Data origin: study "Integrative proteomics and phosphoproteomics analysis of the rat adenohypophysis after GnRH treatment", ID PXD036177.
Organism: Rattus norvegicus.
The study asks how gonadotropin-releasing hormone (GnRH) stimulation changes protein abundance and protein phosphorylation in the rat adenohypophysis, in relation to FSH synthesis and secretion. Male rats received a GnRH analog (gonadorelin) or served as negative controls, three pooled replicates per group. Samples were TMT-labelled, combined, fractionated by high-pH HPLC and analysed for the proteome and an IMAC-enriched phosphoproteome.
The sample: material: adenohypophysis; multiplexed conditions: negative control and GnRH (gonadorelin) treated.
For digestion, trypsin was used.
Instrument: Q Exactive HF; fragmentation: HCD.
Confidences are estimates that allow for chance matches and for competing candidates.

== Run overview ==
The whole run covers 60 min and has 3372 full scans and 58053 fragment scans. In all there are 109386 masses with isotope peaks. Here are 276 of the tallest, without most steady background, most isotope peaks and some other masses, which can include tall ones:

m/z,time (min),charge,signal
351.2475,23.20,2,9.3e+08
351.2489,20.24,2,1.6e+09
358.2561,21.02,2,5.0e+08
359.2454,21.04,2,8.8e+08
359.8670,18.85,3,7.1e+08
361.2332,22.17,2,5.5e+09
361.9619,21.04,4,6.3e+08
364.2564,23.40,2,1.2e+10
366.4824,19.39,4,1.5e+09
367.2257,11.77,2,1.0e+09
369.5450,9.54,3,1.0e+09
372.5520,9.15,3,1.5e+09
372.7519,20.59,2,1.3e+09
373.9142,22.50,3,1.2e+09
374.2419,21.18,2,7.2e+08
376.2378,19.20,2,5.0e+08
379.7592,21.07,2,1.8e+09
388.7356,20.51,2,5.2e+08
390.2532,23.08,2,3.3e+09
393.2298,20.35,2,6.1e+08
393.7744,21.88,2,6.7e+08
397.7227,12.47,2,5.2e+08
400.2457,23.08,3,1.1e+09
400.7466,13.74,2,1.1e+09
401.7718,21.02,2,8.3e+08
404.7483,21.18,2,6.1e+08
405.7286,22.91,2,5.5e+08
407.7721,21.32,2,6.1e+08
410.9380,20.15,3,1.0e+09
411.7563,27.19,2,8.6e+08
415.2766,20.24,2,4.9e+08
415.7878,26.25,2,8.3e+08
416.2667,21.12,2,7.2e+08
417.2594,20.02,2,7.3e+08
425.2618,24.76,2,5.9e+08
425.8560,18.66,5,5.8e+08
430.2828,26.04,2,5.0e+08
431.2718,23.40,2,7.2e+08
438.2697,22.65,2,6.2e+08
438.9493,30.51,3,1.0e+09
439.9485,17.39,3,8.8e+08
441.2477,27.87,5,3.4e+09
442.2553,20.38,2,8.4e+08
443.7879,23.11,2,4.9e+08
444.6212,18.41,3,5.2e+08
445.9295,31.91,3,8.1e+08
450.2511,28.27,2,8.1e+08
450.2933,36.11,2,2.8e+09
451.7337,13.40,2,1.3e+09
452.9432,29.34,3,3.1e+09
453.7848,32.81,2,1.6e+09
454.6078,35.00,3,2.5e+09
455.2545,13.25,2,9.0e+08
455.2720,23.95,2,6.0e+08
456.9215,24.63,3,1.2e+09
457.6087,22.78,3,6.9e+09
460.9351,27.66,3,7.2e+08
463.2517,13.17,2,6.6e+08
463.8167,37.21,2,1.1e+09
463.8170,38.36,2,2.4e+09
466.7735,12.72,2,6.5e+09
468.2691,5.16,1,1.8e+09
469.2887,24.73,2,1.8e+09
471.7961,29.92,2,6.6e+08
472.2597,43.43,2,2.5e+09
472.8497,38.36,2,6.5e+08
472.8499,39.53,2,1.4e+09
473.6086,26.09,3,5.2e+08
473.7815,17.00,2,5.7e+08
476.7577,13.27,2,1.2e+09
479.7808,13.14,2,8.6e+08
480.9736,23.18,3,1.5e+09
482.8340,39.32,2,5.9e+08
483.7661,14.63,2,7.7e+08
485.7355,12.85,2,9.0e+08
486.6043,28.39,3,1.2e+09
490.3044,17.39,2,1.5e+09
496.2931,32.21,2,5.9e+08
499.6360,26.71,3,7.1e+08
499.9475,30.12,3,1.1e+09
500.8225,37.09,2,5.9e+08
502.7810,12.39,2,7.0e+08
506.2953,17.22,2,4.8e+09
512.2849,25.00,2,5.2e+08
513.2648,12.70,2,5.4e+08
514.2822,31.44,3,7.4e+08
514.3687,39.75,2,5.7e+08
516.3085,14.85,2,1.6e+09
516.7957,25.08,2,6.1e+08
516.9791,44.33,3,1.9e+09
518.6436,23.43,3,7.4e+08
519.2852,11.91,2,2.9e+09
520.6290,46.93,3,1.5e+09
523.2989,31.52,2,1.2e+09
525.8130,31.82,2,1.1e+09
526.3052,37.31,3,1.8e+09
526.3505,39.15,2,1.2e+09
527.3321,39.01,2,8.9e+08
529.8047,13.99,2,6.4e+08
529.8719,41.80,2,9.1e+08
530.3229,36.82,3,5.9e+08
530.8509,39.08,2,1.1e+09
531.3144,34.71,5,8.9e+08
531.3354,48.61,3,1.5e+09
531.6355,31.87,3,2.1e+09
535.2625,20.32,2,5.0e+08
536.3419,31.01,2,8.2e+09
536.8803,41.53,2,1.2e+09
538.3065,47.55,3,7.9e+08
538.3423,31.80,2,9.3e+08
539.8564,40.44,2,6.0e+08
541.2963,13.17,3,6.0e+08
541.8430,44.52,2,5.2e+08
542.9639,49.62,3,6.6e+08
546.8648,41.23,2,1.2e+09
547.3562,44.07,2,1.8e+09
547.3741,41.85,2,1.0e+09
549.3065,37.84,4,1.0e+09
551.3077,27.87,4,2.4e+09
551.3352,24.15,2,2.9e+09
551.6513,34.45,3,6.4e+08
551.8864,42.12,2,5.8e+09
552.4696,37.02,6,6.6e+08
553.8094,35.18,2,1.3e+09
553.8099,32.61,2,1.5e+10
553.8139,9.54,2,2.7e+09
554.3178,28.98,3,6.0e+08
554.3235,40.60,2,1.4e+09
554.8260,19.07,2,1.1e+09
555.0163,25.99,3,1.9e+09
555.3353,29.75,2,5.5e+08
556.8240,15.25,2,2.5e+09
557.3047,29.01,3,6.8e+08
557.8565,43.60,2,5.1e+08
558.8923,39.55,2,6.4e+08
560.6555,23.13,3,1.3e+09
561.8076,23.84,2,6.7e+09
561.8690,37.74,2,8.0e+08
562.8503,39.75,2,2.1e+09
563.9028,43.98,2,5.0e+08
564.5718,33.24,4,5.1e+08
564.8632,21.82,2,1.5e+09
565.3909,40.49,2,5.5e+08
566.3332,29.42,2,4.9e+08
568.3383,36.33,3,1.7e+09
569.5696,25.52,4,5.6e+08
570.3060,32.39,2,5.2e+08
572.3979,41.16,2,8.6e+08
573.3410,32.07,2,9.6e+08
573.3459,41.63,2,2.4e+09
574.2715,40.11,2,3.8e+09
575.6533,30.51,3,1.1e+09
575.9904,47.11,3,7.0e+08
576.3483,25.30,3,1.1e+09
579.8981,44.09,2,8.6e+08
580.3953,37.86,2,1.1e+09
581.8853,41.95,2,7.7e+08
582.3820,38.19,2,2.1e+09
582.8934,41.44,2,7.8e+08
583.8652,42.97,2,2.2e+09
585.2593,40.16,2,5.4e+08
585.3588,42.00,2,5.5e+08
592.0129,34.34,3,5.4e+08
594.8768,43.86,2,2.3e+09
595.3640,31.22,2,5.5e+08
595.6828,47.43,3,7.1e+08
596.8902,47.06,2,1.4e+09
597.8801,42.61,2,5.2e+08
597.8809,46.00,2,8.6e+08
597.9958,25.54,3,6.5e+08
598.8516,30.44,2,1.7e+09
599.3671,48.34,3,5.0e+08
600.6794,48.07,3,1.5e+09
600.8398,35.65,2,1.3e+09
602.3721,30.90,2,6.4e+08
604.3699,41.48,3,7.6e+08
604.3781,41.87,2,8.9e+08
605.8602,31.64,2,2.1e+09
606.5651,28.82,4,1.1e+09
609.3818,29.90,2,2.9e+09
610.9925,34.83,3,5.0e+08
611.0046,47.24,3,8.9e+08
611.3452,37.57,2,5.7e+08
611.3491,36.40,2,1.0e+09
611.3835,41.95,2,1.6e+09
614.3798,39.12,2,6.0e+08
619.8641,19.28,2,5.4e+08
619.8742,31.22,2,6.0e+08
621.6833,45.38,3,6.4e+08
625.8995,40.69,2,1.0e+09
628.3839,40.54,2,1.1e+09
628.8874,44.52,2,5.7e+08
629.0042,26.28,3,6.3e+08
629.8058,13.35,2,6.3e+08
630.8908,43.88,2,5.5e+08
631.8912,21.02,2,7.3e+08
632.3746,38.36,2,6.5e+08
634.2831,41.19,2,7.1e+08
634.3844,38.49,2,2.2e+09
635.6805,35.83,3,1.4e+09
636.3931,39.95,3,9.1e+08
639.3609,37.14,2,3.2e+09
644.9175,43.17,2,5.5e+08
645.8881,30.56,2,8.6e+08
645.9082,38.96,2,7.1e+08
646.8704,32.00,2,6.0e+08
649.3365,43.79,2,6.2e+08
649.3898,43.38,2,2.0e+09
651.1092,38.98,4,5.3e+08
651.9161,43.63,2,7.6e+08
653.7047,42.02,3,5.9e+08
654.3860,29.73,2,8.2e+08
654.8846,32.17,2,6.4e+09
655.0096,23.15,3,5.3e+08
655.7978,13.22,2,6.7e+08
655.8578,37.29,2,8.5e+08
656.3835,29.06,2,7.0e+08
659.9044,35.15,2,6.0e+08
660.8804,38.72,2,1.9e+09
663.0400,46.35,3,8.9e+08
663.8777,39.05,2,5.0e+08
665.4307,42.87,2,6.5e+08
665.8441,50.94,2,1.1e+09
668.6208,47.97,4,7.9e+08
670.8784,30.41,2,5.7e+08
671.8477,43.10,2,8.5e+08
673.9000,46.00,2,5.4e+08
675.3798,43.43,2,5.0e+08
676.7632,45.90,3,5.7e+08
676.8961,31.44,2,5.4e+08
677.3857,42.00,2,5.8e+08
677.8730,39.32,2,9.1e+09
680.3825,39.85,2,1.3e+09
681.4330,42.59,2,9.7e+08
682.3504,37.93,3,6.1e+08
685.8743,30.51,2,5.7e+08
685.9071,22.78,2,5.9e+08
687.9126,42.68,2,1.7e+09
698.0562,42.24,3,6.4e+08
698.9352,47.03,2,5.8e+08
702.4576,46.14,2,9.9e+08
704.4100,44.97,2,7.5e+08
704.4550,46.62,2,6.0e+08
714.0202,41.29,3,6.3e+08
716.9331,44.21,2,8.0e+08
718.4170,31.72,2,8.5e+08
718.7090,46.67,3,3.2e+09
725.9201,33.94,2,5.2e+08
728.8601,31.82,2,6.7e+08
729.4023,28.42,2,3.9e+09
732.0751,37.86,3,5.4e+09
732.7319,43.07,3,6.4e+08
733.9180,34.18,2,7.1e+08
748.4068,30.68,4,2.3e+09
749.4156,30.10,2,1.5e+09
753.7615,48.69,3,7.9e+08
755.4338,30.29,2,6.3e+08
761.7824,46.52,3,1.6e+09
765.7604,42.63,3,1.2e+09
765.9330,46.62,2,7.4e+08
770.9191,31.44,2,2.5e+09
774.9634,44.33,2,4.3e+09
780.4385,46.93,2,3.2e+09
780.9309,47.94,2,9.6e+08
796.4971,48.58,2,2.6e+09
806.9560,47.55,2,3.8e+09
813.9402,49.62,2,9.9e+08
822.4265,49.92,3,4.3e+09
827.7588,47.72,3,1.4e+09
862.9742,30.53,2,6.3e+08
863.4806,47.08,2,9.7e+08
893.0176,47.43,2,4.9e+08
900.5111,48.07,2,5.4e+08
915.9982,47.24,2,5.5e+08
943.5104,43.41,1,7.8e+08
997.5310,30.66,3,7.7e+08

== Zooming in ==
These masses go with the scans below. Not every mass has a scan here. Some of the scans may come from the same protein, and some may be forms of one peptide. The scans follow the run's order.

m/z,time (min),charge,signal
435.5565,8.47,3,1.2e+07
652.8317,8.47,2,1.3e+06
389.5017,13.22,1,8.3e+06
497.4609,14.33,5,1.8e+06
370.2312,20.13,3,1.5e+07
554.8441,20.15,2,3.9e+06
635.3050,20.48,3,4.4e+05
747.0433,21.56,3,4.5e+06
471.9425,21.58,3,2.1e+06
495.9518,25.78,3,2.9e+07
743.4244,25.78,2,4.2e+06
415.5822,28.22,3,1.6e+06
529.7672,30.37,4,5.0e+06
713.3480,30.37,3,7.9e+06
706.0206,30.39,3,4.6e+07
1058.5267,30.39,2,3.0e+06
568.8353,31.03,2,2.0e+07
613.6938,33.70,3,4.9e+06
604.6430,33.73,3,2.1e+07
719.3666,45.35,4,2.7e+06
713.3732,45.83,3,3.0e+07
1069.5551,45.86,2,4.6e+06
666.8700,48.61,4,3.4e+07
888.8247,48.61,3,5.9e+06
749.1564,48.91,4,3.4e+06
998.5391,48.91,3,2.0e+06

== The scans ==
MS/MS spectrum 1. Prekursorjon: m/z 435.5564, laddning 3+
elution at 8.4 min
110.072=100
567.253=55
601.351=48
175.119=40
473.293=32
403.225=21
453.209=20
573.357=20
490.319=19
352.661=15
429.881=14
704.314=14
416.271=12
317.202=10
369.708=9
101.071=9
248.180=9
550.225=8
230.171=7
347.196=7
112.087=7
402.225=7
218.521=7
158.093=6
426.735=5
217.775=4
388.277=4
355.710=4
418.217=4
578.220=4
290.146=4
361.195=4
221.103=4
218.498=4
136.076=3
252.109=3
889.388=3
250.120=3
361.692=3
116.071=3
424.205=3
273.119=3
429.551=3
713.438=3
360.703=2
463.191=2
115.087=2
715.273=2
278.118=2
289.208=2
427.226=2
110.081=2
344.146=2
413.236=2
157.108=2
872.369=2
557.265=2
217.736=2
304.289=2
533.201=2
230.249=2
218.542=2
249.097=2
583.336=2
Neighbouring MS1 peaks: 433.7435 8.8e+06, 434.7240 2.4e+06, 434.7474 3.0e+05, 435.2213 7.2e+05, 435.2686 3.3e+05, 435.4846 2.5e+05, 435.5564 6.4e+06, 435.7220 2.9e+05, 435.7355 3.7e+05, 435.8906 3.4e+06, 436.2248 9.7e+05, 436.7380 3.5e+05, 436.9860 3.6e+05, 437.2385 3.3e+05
Putative IDs:
  (+229.16)-SVGQHNYDR	99%
From: Voltage-dependent calcium channel subunit alpha-2/delta-1 (Cacna2d1, P54290)
Explained peaks: {"y1": 175.119, "y2": 290.146, "y3": 453.209, "y4": 567.253, "y5": 704.314, "y5(2+)": 352.661, "y7": 889.388, "b1": 317.202, "b2": 416.271, "b3": 473.293, "b4": 601.351, "b5(2+)": 369.708, "b6(2+)": 426.735, "y1-H2O": 157.108, "y1-NH3": 158.093, "y2-NH3": 273.119, "y4-NH3": 550.225, "y5-NH3(2+)": 344.146, "y7-NH3": 872.369, "b4-H2O": 583.336, "b5-H2O(2+)": 360.703, "b5-NH3(2+)": 361.195, "b6-NH3(2+)": 418.217, "b8-NH3(2+)": 557.265, "a1": 289.208, "a2": 388.277, "a4": 573.357, "parent-H2O(3+)": 429.551, "parent-NH3(3+)": 429.881, "int HN": 252.109, "imm Q": 101.071, "imm H": 110.072, "imm R-NH3": 112.087, "imm Y": 136.076, "whole tag": 230.171}

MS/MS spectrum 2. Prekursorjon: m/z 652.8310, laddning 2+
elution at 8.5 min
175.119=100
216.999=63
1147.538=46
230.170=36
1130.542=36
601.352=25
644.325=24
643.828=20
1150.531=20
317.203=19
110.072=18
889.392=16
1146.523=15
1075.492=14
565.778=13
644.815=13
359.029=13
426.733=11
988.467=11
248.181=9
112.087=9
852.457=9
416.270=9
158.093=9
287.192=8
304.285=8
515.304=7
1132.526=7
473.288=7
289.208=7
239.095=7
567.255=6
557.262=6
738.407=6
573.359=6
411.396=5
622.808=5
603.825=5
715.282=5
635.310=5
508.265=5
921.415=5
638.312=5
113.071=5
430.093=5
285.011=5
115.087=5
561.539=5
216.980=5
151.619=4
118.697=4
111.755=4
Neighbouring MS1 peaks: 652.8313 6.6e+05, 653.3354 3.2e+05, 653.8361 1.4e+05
Same neutral mass as scan 1, at another charge and at about the same time. Recurring here: scan 1's b1, b2, b3, b4, b6(2+), y1, y4 and y7.
Putative IDs:
  (+229.16)-SVGQHNYDR	99%
From: Voltage-dependent calcium channel subunit alpha-2/delta-1 (Cacna2d1, P54290)
Explained peaks: {"y1": 175.119, "y4": 567.255, "y7": 889.392, "y8": 988.467, "b1": 317.203, "b2": 416.270, "b3": 473.288, "b4": 601.352, "b5": 738.407, "b6": 852.457, "b6(2+)": 426.733, "b7(2+)": 508.265, "b8": 1130.542, "b8(2+)": 565.778, "y1-NH3": 158.093, "b8-NH3(2+)": 557.262, "a1": 289.208, "a4": 573.359, "parent-H2O(2+)": 643.828, "parent-NH3(2+)": 644.325, "imm H": 110.072, "imm R-NH3": 112.087, "whole tag": 230.170}

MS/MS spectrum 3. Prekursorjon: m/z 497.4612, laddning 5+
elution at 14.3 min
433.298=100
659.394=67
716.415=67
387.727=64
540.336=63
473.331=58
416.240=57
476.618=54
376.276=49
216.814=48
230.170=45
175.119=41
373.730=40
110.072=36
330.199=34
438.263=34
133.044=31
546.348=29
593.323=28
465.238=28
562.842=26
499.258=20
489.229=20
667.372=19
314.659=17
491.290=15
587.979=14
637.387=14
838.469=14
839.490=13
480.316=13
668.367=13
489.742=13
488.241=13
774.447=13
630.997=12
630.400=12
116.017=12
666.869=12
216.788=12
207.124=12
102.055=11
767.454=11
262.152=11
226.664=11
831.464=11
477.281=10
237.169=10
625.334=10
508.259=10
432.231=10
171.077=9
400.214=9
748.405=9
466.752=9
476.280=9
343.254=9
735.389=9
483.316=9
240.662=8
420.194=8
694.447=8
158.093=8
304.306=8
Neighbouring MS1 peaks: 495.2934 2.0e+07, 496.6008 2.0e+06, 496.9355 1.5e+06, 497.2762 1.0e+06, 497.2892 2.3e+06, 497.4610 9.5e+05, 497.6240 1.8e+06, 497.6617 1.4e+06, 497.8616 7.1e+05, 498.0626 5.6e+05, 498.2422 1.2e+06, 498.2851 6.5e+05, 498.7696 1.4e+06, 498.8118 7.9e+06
Putative IDs:
  (+229.16)-IHTGEK(+229.16)PHEC(+57.02)NEC(+57.02)GK(+229.16)	65%
From: Zinc finger protein with KRAB and SCAN domains 1 (Zkscan1, Q4KLI1), if the peptide is right
Explained peaks: {"y1": 376.276, "y2": 433.298, "y3": 593.323, "b1": 343.254, "b2": 480.316, "b2(2+)": 240.662, "b6(2+)": 562.842, "b11(3+)": 587.979, "b12(3+)": 630.997, "imm E": 102.055, "imm H": 110.072, "imm C(cam)": 133.044, "whole tag": 230.170}

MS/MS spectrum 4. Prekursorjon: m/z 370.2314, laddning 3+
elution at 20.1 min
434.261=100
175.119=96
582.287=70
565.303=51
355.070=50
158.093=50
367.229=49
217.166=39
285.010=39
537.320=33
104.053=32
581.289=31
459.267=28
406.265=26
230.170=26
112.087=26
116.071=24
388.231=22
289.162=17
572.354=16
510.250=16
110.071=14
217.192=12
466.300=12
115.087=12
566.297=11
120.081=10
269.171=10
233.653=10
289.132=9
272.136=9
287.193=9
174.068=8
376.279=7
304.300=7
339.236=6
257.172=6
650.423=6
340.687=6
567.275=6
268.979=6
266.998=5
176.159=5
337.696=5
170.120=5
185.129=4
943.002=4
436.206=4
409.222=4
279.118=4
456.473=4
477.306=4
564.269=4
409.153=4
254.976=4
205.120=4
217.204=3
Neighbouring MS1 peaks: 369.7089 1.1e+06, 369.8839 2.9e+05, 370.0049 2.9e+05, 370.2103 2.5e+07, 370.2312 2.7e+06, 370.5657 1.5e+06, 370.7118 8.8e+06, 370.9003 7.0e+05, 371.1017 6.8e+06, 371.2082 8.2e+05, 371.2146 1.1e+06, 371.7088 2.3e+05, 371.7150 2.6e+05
Putative IDs:
  (+229.16)-HVALAVGGR	99%
From: NudC domain-containing protein 2 (Nudcd2, Q5M823)
Explained peaks: {"y1": 175.119, "y3": 289.162, "y4": 388.231, "y5": 459.267, "y6": 572.354, "b1": 367.229, "b2": 466.300, "b2(2+)": 233.653, "b3(2+)": 269.171, "b4": 650.423, "y1-NH3": 158.093, "y3-NH3": 272.136, "a1": 339.236, "imm H": 110.071, "imm R-NH3": 112.087, "whole tag": 230.170}

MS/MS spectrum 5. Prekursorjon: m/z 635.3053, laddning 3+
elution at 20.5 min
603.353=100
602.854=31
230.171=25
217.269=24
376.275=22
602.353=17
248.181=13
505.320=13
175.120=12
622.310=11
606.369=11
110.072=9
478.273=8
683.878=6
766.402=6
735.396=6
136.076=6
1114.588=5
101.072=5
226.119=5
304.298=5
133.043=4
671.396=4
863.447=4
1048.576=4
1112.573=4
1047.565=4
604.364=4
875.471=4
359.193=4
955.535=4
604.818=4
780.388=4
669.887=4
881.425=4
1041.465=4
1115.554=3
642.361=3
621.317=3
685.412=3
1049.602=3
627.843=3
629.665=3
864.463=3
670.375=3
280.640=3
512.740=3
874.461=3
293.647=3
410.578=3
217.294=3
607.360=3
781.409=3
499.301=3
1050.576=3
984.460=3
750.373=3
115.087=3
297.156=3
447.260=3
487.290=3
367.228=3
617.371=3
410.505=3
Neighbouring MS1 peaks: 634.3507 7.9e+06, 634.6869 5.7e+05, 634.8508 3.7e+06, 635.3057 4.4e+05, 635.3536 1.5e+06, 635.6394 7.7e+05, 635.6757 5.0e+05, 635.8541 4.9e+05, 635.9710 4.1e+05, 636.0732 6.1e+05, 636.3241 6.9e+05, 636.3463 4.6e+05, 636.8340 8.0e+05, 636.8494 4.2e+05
Putative IDs:
  (+229.16)-GM(+15.99)TSLQC(+57.02)DC(+57.02)TEK(+229.16)	99%
From: DCN1-like protein 5 (Dcun1d5, Q5PPL2)
Explained peaks: {"y1": 376.275, "y2": 505.320, "y3": 606.369, "y4": 766.402, "y5": 881.425, "y6": 1041.465, "b4": 622.310, "b5": 735.396, "b6": 863.447, "b5-CH4SO": 671.396, "imm Q": 101.072, "imm C(cam)": 133.043, "whole tag": 230.171}

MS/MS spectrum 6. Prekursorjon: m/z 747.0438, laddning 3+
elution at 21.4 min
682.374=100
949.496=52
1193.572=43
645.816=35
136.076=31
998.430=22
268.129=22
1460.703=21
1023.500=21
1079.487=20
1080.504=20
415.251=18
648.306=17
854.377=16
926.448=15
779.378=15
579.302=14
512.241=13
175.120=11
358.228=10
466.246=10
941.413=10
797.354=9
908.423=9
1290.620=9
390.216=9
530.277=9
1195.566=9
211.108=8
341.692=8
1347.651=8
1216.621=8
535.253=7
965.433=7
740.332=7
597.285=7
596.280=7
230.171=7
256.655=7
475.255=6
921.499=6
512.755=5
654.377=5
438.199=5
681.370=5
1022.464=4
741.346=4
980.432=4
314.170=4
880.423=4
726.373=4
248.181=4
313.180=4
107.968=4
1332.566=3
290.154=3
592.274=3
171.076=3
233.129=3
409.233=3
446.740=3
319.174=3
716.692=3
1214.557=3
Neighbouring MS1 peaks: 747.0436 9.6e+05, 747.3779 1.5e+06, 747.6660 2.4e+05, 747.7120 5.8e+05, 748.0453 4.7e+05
Putative IDs:
  (+229.16)-QGPP(+15.99)GPP(+15.99)GPP(+15.99)GPP(+15.99)SFP(+15.99)GPHR	70%
From: Collagen alpha-1(XVIII) chain (Col18a1, A0A8I6GLR1), if the peptide is right
Explained peaks: {"y1": 175.120, "y3": 409.233, "y4": 466.246, "y5": 579.302, "y5(2+)": 290.154, "y6": 726.373, "y8": 926.448, "y9": 1023.500, "y11": 1193.572, "y11(2+)": 597.285, "y12": 1290.620, "y12(2+)": 645.816, "y13": 1347.651, "y14": 1460.703, "y15(2+)": 779.378, "b1": 358.228, "b2": 415.251, "b5": 682.374, "b8": 949.496, "b11": 1216.621, "a5": 654.377, "a8": 921.499, "int P(+15.99)G": 171.076, "int PP(+15.99)": 211.108, "int GPP(+15.99)": 268.129, "int P(+15.99)GPP(+15.99)G": 438.199, "int PP(+15.99)GPP(+15.99)G": 535.253, "whole tag": 230.171}

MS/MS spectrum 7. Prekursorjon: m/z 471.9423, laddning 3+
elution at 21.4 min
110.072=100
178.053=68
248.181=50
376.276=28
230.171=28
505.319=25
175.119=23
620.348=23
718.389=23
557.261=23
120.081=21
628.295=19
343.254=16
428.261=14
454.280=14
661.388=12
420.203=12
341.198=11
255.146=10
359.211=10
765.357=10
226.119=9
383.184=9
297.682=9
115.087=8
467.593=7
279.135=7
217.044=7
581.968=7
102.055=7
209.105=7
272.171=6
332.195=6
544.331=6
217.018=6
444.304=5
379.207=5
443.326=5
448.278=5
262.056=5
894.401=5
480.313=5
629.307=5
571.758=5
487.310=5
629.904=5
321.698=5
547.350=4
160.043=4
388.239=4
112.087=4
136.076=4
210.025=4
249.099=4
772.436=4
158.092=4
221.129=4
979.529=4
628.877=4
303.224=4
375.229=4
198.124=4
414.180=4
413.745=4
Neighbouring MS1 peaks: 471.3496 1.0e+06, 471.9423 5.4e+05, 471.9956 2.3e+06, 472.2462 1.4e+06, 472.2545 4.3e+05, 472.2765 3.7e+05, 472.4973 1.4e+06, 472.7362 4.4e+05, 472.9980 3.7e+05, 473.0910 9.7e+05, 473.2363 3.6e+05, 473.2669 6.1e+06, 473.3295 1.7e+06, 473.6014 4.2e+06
Putative IDs:
  (+229.16)-SNLIDHEK(+229.16)	99%
From: a variant or close relative of Zinc finger protein with KRAB and SCAN domains 1 (Zkscan1, Q4KLI1)
Explained peaks: {"y1": 376.276, "y2": 505.319, "y4(2+)": 379.207, "b3": 544.331, "b5": 772.436, "y2-H2O": 487.310, "imm E": 102.055, "imm H": 110.072, "whole tag": 230.171}

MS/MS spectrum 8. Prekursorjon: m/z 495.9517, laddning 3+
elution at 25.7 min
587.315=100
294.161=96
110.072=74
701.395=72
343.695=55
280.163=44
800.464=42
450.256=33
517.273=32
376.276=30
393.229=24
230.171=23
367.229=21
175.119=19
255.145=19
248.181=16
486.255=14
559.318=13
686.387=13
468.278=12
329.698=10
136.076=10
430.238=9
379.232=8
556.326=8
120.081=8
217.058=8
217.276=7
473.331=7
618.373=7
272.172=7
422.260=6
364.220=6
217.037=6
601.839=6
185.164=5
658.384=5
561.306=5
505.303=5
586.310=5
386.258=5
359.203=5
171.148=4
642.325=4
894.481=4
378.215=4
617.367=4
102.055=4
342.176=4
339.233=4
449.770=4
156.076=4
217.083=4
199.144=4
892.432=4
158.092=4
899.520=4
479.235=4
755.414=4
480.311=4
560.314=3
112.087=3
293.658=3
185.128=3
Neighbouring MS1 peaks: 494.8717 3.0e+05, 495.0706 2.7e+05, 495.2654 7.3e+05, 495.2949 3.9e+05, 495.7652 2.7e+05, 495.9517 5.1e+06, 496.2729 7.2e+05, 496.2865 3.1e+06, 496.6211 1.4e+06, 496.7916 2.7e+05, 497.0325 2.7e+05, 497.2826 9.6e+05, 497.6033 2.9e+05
Putative IDs:
  (+229.16)-GYHVVLASASPR	99%
From: Acetylserotonin O-methyltransferase-like (Asmtl, A0A8I6AKB0)
Explained peaks: {"y1": 175.119, "y2": 272.172, "y3": 359.203, "y4": 430.238, "y5": 517.273, "y7": 701.395, "y8": 800.464, "b2": 450.256, "b3": 587.315, "b3(2+)": 294.161, "b4": 686.387, "b4(2+)": 343.695, "b5(2+)": 393.229, "b6(2+)": 449.770, "y1-NH3": 158.092, "y2-NH3": 255.145, "y3-NH3": 342.176, "a2": 422.260, "a3": 559.318, "a4": 658.384, "int VV-CO": 171.148, "int LA": 185.128, "int VV": 199.144, "imm H": 110.072, "imm R-NH3": 112.087, "imm Y": 136.076, "whole tag": 230.171}

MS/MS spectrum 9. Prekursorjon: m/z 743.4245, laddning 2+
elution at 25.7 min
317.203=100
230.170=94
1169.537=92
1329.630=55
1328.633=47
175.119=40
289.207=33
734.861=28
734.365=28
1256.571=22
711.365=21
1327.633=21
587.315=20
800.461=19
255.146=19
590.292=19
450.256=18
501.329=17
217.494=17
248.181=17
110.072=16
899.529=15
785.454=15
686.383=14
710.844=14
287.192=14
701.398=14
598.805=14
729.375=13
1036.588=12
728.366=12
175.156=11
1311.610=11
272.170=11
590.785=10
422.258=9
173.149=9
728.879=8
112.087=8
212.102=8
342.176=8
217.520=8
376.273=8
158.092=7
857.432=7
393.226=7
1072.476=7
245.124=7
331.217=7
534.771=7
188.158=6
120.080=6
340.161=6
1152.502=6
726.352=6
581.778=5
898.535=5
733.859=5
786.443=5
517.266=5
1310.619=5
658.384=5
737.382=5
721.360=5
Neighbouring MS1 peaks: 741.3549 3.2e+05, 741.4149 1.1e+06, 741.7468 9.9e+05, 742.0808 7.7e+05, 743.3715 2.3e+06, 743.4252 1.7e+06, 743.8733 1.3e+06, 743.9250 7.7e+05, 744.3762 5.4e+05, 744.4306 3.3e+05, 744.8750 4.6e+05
The same neutral mass as scan 8, in a different charge state and at about the same time. Recurring here: scan 8's b2, b3, b4, y1, y2, y5, y7 and y8.
Putative IDs:
  (+229.16)-GYHVVLASASPR	99%
From: Acetylserotonin O-methyltransferase-like (Asmtl, A0A8I6AKB0)
Explained peaks: {"y1": 175.119, "y2": 272.170, "y5": 517.266, "y7": 701.398, "y8": 800.461, "y9": 899.529, "y10": 1036.588, "b1": 287.192, "b2": 450.256, "b3": 587.315, "b4": 686.383, "b5": 785.454, "b6": 898.535, "y1-NH3": 158.092, "y2-NH3": 255.146, "y3-NH3": 342.176, "a2": 422.258, "a4": 658.384, "imm H": 110.072, "imm R-NH3": 112.087, "whole tag": 230.170}

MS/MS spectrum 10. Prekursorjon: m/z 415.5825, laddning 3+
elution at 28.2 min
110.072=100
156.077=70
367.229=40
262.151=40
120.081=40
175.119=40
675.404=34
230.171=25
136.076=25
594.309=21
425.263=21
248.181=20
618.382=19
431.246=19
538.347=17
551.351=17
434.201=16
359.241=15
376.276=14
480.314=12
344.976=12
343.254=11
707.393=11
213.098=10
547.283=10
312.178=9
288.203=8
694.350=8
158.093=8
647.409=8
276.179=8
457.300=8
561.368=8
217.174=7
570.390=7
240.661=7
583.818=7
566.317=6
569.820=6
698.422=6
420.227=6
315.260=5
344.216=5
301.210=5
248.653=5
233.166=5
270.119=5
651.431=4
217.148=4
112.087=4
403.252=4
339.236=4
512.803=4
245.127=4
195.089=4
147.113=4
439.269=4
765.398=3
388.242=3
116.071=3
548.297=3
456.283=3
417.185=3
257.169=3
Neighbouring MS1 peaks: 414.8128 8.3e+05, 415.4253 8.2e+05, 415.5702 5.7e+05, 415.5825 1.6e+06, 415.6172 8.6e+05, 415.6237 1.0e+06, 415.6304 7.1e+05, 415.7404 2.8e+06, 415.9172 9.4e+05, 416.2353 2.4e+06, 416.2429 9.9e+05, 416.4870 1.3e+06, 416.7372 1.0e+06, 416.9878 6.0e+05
Putative IDs:
  (+229.16)-NSYLILHR	99%
From: Zinc finger protein with KRAB and SCAN domains 1 (Zkscan1, Q4KLI1)
Explained peaks: {"y1": 175.119, "y2": 312.178, "y3": 425.263, "y4": 538.347, "y5": 651.431, "b1": 344.216, "b2": 431.246, "b3": 594.309, "b4": 707.393, "y1-NH3": 158.093, "a2": 403.252, "a3": 566.317, "imm H": 110.072, "imm R-NH3": 112.087, "imm Y": 136.076, "whole tag": 230.171}
Probable co-eluting peptide: (+229.16)-HIAFIGDSR (3+, m/z 415.57): y2 262.151, y4 434.201, b2 480.314, y5 547.283, b3 551.351, y6 694.350, b4 698.422

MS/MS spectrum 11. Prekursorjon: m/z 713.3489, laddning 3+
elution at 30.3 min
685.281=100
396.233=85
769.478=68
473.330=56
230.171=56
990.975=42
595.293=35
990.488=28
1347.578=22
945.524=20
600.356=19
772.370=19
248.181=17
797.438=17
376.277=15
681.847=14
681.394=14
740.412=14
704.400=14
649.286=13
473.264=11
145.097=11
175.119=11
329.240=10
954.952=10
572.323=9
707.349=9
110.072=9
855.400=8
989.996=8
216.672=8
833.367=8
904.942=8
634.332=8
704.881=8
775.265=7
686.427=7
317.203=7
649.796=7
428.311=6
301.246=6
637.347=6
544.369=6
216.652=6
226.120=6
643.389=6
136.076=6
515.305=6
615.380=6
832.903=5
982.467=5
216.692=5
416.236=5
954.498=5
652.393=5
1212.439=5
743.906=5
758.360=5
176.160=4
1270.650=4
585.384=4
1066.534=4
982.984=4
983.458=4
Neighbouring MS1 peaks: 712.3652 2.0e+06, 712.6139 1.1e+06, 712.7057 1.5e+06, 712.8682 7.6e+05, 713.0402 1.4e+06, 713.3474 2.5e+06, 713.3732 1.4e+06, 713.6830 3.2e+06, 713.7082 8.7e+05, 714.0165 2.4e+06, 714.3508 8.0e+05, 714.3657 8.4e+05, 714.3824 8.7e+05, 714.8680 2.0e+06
Putative IDs:
  (+229.16)-SYDYQSVC(+57.02)DPGAAPK(+229.16) with a sodium ion in place of a proton (+21.982 Da) (unlocalised)	90%
From: Voltage-dependent calcium channel subunit alpha-2/delta-1 (Cacna2d1, P54290)
Explained peaks: {"y1": 376.277, "y2": 473.330, "y3": 544.369, "y6": 769.478, "y12(2+)": 772.370, "b1": 317.203, "b3": 595.293, "b4": 758.360, "parent-H2O(3+)": 707.349, "int PGA": 226.120, "imm Y": 136.076, "whole tag": 230.171}

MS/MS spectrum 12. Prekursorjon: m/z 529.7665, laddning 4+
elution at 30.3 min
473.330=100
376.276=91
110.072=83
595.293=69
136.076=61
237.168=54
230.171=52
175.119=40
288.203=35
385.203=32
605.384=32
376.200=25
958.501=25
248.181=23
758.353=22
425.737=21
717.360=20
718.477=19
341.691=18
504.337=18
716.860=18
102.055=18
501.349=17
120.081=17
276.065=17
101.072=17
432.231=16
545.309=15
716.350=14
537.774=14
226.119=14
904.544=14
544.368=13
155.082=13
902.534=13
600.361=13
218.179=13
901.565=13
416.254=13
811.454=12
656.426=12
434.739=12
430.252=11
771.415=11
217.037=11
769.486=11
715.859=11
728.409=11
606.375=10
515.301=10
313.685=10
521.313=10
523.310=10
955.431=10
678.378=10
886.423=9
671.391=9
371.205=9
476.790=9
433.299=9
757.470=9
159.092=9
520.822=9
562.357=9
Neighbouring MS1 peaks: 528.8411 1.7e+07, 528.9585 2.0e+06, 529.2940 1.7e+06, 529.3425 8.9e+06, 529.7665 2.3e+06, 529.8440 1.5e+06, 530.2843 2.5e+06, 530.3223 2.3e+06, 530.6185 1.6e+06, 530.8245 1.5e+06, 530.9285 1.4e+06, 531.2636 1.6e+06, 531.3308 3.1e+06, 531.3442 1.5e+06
Compared with scan 11, the neutral mass is about 21.99 Da lighter. Recurring here: scan 11's b3, b4, y1, y2, y3 and y6.
Putative IDs:
  (+229.16)-SYDYQSVC(+57.02)DPGAAPK(+229.16)	99%
From: Voltage-dependent calcium channel subunit alpha-2/delta-1 (Cacna2d1, P54290)
Explained peaks: {"y1": 376.276, "y2": 473.330, "y2(2+)": 237.168, "y3": 544.368, "y6": 769.486, "b3": 595.293, "b4": 758.353, "b5": 886.423, "b6-H2O": 955.431, "int PGA": 226.119, "imm Q": 101.072, "imm Y": 136.076, "whole tag": 230.171}

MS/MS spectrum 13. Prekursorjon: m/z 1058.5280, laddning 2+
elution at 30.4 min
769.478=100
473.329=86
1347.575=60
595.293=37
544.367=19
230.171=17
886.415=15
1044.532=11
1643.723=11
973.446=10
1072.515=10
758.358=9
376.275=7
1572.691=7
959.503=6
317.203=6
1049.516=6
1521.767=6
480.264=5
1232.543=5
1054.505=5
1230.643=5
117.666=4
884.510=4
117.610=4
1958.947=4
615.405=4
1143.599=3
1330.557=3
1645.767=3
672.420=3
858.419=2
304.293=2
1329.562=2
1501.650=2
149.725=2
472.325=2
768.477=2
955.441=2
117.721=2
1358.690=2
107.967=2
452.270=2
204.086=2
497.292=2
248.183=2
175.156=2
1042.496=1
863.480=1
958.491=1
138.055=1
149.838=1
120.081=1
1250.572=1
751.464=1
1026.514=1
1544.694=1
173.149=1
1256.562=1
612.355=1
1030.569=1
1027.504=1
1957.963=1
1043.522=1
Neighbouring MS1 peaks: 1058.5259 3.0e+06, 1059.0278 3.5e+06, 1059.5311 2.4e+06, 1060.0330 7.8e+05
The same neutral mass as scan 12, in a different charge state and at about the same time. Shared peaks include scan 12's b3, b4, b5, y1, y2, y3 and y6.
Putative IDs:
  (+229.16)-SYDYQSVC(+57.02)DPGAAPK(+229.16)	99%
From: Voltage-dependent calcium channel subunit alpha-2/delta-1 (Cacna2d1, P54290)
Explained peaks: {"y1": 376.275, "y2": 473.329, "y3": 544.367, "y4": 615.405, "y5": 672.420, "y6": 769.478, "y7": 884.510, "y8": 1044.532, "y9": 1143.599, "y10": 1230.643, "y11": 1358.690, "y12": 1521.767, "b1": 317.203, "b2": 480.264, "b3": 595.293, "b4": 758.358, "b5": 886.415, "b6": 973.446, "b7": 1072.515, "b8": 1232.543, "b9": 1347.575, "b11": 1501.650, "b12": 1572.691, "b13": 1643.723, "y8-H2O": 1026.514, "y8-NH3": 1027.504, "b6-H2O": 955.441, "b7-H2O": 1054.505, "b9-H2O": 1329.562, "b9-NH3": 1330.557, "a2": 452.270, "a5": 858.419, "a12": 1544.694, "parent-H2O(2+)": 1049.516, "whole tag": 230.171}

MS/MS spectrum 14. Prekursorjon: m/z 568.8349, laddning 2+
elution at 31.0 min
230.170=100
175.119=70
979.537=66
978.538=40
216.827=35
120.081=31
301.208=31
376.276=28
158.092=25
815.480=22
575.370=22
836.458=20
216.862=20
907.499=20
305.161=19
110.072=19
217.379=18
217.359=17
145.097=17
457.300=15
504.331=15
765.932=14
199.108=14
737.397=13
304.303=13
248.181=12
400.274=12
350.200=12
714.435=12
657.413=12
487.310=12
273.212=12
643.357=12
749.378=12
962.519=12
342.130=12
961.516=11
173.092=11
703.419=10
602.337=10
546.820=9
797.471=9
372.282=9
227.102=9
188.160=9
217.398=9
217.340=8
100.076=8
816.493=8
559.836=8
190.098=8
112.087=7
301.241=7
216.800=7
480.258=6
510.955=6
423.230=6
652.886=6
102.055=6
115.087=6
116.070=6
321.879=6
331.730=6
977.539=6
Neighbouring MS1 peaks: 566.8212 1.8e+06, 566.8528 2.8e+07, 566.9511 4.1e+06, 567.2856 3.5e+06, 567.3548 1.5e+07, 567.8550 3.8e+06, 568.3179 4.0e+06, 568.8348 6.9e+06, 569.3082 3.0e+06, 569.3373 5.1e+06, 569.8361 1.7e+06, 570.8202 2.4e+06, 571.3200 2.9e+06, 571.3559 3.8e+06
Putative IDs:
  (+229.16)-AVGLSGTFR	99%
From: Collagen alpha-1(XVIII) chain (Col18a1, A0A8I6GLR1)
Explained peaks: {"y1": 175.119, "y3": 423.230, "y4": 480.258, "y7": 737.397, "y8": 836.458, "b1": 301.208, "b2": 400.274, "b3": 457.300, "b5": 657.413, "b6": 714.435, "b7": 815.480, "y1-NH3": 158.092, "y2-NH3": 305.161, "b7-H2O": 797.471, "a1": 273.212, "a2": 372.282, "parent-H2O(2+)": 559.836, "imm R-NH3": 112.087, "imm F": 120.081, "whole tag": 230.170}

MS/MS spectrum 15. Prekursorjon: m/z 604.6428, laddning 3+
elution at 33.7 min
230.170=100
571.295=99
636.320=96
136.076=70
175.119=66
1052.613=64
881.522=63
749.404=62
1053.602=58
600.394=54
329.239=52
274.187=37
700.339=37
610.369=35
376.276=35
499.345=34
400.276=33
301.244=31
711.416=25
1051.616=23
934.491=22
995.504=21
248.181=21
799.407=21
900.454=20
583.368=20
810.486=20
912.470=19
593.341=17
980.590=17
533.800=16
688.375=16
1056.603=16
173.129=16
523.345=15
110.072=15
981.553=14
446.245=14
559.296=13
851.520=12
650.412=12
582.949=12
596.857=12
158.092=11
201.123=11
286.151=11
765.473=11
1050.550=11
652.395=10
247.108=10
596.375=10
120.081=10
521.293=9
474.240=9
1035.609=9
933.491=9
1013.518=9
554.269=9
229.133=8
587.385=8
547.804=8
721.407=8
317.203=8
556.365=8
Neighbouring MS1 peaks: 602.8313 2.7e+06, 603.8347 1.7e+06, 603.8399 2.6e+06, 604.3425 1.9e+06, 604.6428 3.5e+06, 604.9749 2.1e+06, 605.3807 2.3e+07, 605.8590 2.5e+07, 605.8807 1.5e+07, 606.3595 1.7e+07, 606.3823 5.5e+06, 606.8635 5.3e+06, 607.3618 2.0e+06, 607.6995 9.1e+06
Putative IDs:
  (+229.16)-YQDLYTVEPNNAR	99%
From: Voltage-dependent calcium channel subunit alpha-2/delta-1 (Cacna2d1, P54290)
Explained peaks: {"y1": 175.119, "y4": 474.240, "y5": 571.295, "y5(2+)": 286.151, "y6": 700.339, "y7": 799.407, "y8": 900.454, "b2": 521.293, "b3": 636.320, "b4": 749.404, "b5": 912.470, "b6": 1013.518, "y1-NH3": 158.092, "y2-NH3": 229.133, "y5-NH3": 554.269, "b6-H2O": 995.504, "a4": 721.407, "imm Y": 136.076, "whole tag": 230.170}

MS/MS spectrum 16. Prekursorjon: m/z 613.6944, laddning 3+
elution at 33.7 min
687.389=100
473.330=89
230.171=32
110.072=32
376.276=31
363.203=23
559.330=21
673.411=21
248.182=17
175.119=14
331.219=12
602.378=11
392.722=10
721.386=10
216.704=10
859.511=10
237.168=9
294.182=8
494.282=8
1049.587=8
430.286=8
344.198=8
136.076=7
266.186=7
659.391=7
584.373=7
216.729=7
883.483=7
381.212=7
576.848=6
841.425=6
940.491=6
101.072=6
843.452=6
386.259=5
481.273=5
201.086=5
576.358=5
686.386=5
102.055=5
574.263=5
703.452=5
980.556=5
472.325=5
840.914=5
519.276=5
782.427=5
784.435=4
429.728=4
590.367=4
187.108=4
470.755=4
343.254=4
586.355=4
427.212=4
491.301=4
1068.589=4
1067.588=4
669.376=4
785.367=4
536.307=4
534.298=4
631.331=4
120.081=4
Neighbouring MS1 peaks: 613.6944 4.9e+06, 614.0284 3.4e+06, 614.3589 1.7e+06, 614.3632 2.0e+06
Putative IDs:
  (+229.16)-TVEQPPVSVAEPK(+229.16)	99%
From: DNA polymerase delta subunit 3 (Pold3, A0A8I6G366)
Explained peaks: {"y1": 376.276, "y2": 473.330, "y2(2+)": 237.168, "y3": 602.378, "y4": 673.411, "y6": 859.511, "y9(2+)": 576.848, "b1": 331.219, "b2": 430.286, "b3": 559.330, "b4": 687.389, "b5": 784.435, "b7": 980.556, "b8": 1067.588, "b4-H2O": 669.376, "b8-H2O": 1049.587, "a4": 659.391, "int VS": 187.108, "int AE": 201.086, "int PPV": 294.182, "int PPVS": 381.212, "imm Q": 101.072, "imm E": 102.055, "whole tag": 230.171, "b8 isotope": 1068.589}

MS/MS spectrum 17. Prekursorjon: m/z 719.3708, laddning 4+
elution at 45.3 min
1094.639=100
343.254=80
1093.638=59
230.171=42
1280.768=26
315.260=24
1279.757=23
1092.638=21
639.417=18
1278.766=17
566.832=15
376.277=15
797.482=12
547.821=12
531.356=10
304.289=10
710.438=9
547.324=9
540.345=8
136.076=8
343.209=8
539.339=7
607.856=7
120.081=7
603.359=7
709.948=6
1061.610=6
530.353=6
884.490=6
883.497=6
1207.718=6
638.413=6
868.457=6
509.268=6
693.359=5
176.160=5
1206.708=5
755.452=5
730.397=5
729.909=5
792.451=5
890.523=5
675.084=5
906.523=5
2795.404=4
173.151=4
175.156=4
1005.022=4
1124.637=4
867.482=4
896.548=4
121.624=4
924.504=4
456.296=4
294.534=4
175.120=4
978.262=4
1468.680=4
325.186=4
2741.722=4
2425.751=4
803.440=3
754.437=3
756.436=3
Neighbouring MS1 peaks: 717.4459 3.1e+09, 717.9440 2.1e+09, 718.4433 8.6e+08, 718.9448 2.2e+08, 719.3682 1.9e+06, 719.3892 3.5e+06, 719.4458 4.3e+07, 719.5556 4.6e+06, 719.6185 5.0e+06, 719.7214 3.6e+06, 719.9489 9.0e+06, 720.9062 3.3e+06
Putative IDs:
  (+229.16)-DSETLK(+229.16)PDNFEESGYTFIAPR	90%
From: Voltage-dependent calcium channel subunit alpha-2/delta-1 (Cacna2d1, P54290)
Explained peaks: {"y1": 175.120, "y3": 343.209, "y4": 456.296, "y5": 603.359, "y7": 867.482, "y8": 924.504, "b6(2+)": 566.832, "b9(2+)": 729.909, "b10(2+)": 803.440, "imm F": 120.081, "imm Y": 136.076, "whole tag": 230.171}

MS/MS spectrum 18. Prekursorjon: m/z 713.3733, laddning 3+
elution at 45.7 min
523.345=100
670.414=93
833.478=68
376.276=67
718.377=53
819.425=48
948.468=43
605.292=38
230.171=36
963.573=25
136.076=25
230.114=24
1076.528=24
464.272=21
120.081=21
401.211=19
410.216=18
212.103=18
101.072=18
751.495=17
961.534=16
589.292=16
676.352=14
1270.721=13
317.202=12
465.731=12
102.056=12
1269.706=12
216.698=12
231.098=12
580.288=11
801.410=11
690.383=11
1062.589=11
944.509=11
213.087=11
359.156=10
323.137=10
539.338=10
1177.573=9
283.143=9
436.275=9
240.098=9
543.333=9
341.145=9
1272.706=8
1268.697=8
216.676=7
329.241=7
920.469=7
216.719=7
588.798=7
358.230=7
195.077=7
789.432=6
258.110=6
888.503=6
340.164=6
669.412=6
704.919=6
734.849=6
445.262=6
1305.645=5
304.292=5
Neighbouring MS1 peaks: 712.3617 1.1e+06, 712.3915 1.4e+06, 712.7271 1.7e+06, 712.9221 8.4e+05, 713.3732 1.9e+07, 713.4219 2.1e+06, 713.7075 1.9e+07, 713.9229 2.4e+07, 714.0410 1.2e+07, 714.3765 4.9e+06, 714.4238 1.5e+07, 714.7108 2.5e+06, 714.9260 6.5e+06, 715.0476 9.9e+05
Putative IDs:
  (+229.16)-QSC(+57.02)ITEQTQYFFK(+229.16)	99%
From: Voltage-dependent calcium channel subunit alpha-2/delta-1 (Cacna2d1, P54290)
Explained peaks: {"y1": 376.276, "y2": 523.345, "y3": 670.414, "y4": 833.478, "y5": 961.534, "y6": 1062.589, "b1": 358.230, "b2": 445.262, "b3": 605.292, "b4": 718.377, "b5": 819.425, "b6": 948.468, "b7": 1076.528, "b8": 1177.573, "b9": 1305.645, "y5-NH3": 944.509, "b5-H2O": 801.410, "a4": 690.383, "a6": 920.469, "int QT-H2O": 212.103, "int TE-H2O": 213.087, "int QT": 230.114, "int TE": 231.098, "int EQ-H2O": 240.098, "int EQ": 258.110, "int TEQ-H2O": 341.145, "int TEQ": 359.156, "imm Q": 101.072, "imm E": 102.056, "imm F": 120.081, "imm Y": 136.076, "whole tag": 230.171}
Probable co-eluting peptide: (+229.16)-SFPDIVYK(+229.16) (2+, m/z 713.92): b2 464.272, y2 539.338, b4 676.352, y4 751.495, b5 789.432, b6 888.503, y6 963.573

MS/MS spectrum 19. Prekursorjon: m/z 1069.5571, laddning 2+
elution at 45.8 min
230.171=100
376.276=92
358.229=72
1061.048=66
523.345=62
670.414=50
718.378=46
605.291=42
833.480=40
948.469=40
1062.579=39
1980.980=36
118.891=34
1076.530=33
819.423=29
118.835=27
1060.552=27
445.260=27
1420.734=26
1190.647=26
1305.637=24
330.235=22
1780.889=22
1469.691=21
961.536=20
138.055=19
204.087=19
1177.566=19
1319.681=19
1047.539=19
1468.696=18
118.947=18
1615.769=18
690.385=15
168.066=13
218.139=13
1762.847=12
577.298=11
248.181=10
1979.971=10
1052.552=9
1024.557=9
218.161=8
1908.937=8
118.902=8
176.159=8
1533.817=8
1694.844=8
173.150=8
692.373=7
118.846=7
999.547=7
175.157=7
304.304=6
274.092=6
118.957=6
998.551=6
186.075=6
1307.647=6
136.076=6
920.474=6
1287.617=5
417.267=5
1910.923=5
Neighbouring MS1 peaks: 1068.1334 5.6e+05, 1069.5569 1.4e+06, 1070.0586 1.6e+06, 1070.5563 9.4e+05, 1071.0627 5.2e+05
Same neutral mass as scan 18, in a different charge state and at about the same time. Shared peaks include scan 18's b8, b9, y1, y2, y3, y4, y5 and y6.
Putative IDs:
  (+229.16)-QSC(+57.02)ITEQTQYFFK(+229.16)	99%
From: Voltage-dependent calcium channel subunit alpha-2/delta-1 (Cacna2d1, P54290)
Explained peaks: {"y1": 376.276, "y2": 523.345, "y3": 670.414, "y4": 833.480, "y5": 961.536, "y6": 1062.579, "y7": 1190.647, "y8": 1319.681, "y9": 1420.734, "y10": 1533.817, "y12": 1780.889, "b1": 358.229, "b2": 445.260, "b3": 605.291, "b4": 718.378, "b5": 819.423, "b6": 948.469, "b7": 1076.530, "b8": 1177.566, "b9": 1305.637, "b10": 1468.696, "b11": 1615.769, "b12": 1762.847, "b9-H2O": 1287.617, "a1": 330.235, "a2": 417.267, "a3": 577.298, "a4": 690.385, "a6": 920.474, "parent-H2O(2+)": 1060.552, "parent-NH3(2+)": 1061.048, "imm Y": 136.076, "whole tag": 230.171, "b10 isotope": 1469.691}

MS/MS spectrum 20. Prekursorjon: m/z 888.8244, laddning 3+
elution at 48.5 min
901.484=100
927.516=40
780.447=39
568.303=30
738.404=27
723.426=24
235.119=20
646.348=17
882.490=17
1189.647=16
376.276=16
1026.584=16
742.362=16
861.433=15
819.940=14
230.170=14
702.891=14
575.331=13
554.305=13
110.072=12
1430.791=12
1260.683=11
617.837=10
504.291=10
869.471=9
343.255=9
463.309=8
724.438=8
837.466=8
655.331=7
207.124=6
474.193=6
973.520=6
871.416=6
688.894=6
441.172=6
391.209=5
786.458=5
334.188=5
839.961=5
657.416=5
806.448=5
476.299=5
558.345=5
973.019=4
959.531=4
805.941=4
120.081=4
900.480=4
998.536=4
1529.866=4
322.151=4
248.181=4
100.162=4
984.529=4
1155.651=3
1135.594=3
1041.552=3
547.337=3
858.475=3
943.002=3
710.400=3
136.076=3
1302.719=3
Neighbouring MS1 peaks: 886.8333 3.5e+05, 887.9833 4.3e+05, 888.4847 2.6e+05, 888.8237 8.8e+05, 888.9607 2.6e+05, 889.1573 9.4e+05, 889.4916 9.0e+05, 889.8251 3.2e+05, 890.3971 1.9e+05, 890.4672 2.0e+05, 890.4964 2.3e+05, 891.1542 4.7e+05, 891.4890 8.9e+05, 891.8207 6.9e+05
Putative IDs:
  (+229.16)-ISQVEDPHVGLAYVFGPYSK(+229.16)	99%
From: Collagen alpha-1(XVIII) chain (Col18a1, A0A8I6GLR1)
Explained peaks: {"y1": 376.276, "y2": 463.309, "y4": 723.426, "y5": 780.447, "y6": 927.516, "y7": 1026.584, "y8": 1189.647, "y9": 1260.683, "y11": 1430.791, "y12": 1529.866, "y14(2+)": 882.490, "b1": 343.255, "b3": 558.345, "b4": 657.416, "b5": 786.458, "b6": 901.484, "b7": 998.536, "b8": 1135.594, "b8(2+)": 568.303, "b9(2+)": 617.837, "b10(2+)": 646.348, "b11(2+)": 702.891, "b12(2+)": 738.404, "b13(2+)": 819.940, "b14(2+)": 869.471, "b15(2+)": 943.002, "int PH-CO": 207.124, "int PH": 235.119, "int PHV": 334.188, "int PHVG": 391.209, "int PHVGL": 504.291, "int PHVGLA": 575.331, "imm H": 110.072, "imm F": 120.081, "imm Y": 136.076, "whole tag": 230.170}

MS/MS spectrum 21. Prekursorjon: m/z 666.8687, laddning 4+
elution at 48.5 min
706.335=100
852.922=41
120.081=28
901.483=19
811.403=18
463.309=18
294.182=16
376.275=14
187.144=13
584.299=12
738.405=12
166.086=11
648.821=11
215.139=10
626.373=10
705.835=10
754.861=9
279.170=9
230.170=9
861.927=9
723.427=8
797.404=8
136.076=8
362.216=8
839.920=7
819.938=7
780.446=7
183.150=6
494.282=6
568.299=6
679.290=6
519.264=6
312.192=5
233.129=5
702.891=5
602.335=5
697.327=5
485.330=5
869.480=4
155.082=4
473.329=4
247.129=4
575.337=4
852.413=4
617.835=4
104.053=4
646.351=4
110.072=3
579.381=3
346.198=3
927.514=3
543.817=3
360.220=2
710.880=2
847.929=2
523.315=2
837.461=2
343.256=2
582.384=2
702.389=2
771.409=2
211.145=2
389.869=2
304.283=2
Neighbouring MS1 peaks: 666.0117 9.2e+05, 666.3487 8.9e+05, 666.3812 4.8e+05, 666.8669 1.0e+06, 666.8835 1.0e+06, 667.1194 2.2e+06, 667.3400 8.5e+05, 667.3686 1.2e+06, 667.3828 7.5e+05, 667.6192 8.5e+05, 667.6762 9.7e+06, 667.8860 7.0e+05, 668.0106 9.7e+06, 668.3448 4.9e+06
Same neutral mass as scan 20, at another charge and at about the same time. Recurring here: that scan's b12(2+), b13(2+), b14(2+), y1, y2, y4, y5 and y6.
Putative IDs:
  (+229.16)-ISQVEDPHVGLAYVFGPYSK(+229.16)	99%
From: Collagen alpha-1(XVIII) chain (Col18a1, A0A8I6GLR1)
Explained peaks: {"y1": 376.275, "y2": 463.309, "y3": 626.373, "y4": 723.427, "y4(2+)": 362.216, "y5": 780.446, "y6": 927.514, "b1": 343.256, "b6": 901.483, "b8(2+)": 568.299, "b9(2+)": 617.835, "b10(2+)": 646.351, "b11(2+)": 702.891, "b12(2+)": 738.405, "b13(2+)": 819.938, "b14(2+)": 869.480, "imm H": 110.072, "imm F": 120.081, "imm Y": 136.076, "whole tag": 230.170}

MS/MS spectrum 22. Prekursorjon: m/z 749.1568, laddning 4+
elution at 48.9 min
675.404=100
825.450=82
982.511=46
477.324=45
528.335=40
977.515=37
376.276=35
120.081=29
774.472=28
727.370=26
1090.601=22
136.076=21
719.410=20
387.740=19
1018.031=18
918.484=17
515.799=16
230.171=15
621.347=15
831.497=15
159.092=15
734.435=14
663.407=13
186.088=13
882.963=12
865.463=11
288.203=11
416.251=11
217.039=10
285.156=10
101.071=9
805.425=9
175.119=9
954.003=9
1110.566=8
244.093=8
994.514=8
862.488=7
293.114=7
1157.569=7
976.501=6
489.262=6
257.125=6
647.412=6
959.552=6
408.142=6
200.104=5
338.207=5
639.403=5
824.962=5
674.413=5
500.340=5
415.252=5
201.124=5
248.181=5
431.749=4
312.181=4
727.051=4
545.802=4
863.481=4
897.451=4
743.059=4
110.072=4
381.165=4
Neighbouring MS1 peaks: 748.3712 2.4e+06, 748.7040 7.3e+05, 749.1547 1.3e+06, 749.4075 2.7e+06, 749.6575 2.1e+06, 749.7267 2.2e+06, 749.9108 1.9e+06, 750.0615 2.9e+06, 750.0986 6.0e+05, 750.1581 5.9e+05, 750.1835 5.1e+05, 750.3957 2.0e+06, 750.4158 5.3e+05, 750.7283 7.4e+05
Putative IDs:
  (+229.16)-GAGLFVGQAGAADPDK(+229.16)FQGMISELR	99%
From: Collagen alpha-1(XVIII) chain (Col18a1, A0A8I6GLR1)
Explained peaks: {"y1": 175.119, "y2": 288.203, "y7": 805.425, "y10(2+)": 719.410, "y12(2+)": 825.450, "y13(2+)": 882.963, "y14(2+)": 918.484, "y15(2+)": 954.003, "y16(2+)": 982.511, "y17(2+)": 1018.031, "y19(2+)": 1110.566, "b3": 415.252, "b4": 528.335, "b5": 675.404, "b6": 774.472, "b7": 831.497, "b8": 959.552, "a4": 500.340, "a5": 647.412, "int GQ": 186.088, "int QA": 200.104, "int IS": 201.124, "int GQA": 257.125, "int VGQ": 285.156, "imm Q": 101.071, "imm F": 120.081, "whole tag": 230.171}

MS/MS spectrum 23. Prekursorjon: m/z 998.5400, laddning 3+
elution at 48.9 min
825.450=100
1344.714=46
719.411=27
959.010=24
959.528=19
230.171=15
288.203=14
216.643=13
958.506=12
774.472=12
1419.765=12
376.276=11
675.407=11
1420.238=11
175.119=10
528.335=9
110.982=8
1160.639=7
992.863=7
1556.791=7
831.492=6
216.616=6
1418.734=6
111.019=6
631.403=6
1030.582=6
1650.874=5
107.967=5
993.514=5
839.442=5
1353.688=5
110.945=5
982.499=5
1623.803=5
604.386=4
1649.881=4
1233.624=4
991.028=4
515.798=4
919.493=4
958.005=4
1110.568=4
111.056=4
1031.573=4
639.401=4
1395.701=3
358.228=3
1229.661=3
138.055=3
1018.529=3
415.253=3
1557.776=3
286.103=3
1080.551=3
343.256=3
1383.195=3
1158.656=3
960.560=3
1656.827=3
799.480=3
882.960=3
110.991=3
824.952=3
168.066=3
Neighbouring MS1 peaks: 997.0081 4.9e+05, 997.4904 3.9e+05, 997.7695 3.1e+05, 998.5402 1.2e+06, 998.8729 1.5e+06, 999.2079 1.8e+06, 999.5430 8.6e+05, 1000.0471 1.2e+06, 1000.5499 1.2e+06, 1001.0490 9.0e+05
The same neutral mass as scan 22, in a different charge state and at about the same time. Recurring here: scan 22's b7, y1, y2, y10(2+), y12(2+), y13(2+), y16(2+) and y19(2+).
Putative IDs:
  (+229.16)-GAGLFVGQAGAADPDK(+229.16)FQGMISELR	99%
From: Collagen alpha-1(XVIII) chain (Col18a1, A0A8I6GLR1)
Explained peaks: {"y1": 175.119, "y2": 288.203, "y9": 1080.551, "y10(2+)": 719.411, "y12": 1649.881, "y12(2+)": 825.450, "y13(2+)": 882.960, "y16(2+)": 982.499, "y19(2+)": 1110.568, "y21(2+)": 1233.624, "b2": 358.228, "b3": 415.253, "b4": 528.335, "b5": 675.407, "b6": 774.472, "b7": 831.492, "b9": 1030.582, "b11": 1158.656, "b13": 1344.714, "b15": 1556.791, "b23(2+)": 1353.688, "parent-NH3(3+)": 992.863, "whole tag": 230.171, "y12 isotope": 1650.874}

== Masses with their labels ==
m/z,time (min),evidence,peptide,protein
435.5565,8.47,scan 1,(+229.16)-SVGQHNYDR,Cacna2d1
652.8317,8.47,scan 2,(+229.16)-SVGQHNYDR,Cacna2d1
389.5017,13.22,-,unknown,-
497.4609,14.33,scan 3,(+229.16)-IHTGEK(+229.16)PHEC(+57.02)NEC(+57.02)GK(+229.16) (uncertain),"Zkscan1, if the peptide is right"
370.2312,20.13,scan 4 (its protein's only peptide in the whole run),(+229.16)-HVALAVGGR,Nudcd2 (rests on one peptide)
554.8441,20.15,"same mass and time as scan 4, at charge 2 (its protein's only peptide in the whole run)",(+229.16)-HVALAVGGR,Nudcd2 (rests on one peptide)
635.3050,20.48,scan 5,(+229.16)-GM(+15.99)TSLQC(+57.02)DC(+57.02)TEK(+229.16),Dcun1d5
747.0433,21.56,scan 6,(+229.16)-QGPP(+15.99)GPP(+15.99)GPP(+15.99)GPP(+15.99)SFP(+15.99)GPHR (uncertain),"Col18a1, if the peptide is right"
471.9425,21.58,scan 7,(+229.16)-SNLIDHEK(+229.16),a variant or close relative of Zkscan1
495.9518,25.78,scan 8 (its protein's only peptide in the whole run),(+229.16)-GYHVVLASASPR,Asmtl (rests on one peptide)
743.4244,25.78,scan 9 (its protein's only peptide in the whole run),(+229.16)-GYHVVLASASPR,Asmtl (rests on one peptide)
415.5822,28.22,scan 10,(+229.16)-NSYLILHR,Zkscan1
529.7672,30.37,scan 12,(+229.16)-SYDYQSVC(+57.02)DPGAAPK(+229.16),Cacna2d1
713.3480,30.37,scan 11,(+229.16)-SYDYQSVC(+57.02)DPGAAPK(+229.16) + a sodium ion in place of a proton (+21.982 Da) (site open),Cacna2d1
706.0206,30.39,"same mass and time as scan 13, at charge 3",(+229.16)-SYDYQSVC(+57.02)DPGAAPK(+229.16),Cacna2d1
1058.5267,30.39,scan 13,(+229.16)-SYDYQSVC(+57.02)DPGAAPK(+229.16),Cacna2d1
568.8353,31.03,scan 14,(+229.16)-AVGLSGTFR,Col18a1
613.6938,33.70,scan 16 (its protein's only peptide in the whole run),(+229.16)-TVEQPPVSVAEPK(+229.16),Pold3 (rests on one peptide)
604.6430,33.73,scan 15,(+229.16)-YQDLYTVEPNNAR,Cacna2d1
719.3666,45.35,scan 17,(+229.16)-DSETLK(+229.16)PDNFEESGYTFIAPR,Cacna2d1
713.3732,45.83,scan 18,(+229.16)-QSC(+57.02)ITEQTQYFFK(+229.16),Cacna2d1
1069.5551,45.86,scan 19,(+229.16)-QSC(+57.02)ITEQTQYFFK(+229.16),Cacna2d1
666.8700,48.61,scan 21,(+229.16)-ISQVEDPHVGLAYVFGPYSK(+229.16),Col18a1
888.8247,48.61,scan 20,(+229.16)-ISQVEDPHVGLAYVFGPYSK(+229.16),Col18a1
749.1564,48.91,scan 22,(+229.16)-GAGLFVGQAGAADPDK(+229.16)FQGMISELR,Col18a1
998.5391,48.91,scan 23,(+229.16)-GAGLFVGQAGAADPDK(+229.16)FQGMISELR,Col18a1

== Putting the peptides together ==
- Scans 1, 2, 11, 12, 13, 15, 17, 18 and 19: 5 peptides of Voltage-dependent calcium channel subunit alpha-2/delta-1 (Cacna2d1, P54290). These scans cover residues 64-76, 387-395, 632-652, 885-899 and 960-972 of its 1091 residues.
- Scans 7 and 10: 2 peptides of Zinc finger protein with KRAB and SCAN domains 1 (Zkscan1, Q4KLI1) or of its close relatives. Scan 3 may belong here too.
- Scans 14, 20, 21, 22 and 23: 3 peptides of Collagen alpha-1(XVIII) chain (Col18a1, A0A8I6GLR1). These scans cover residues 513-532, 657-681 and 1640-1648 of its 1785 residues. Scan 6 may belong here too.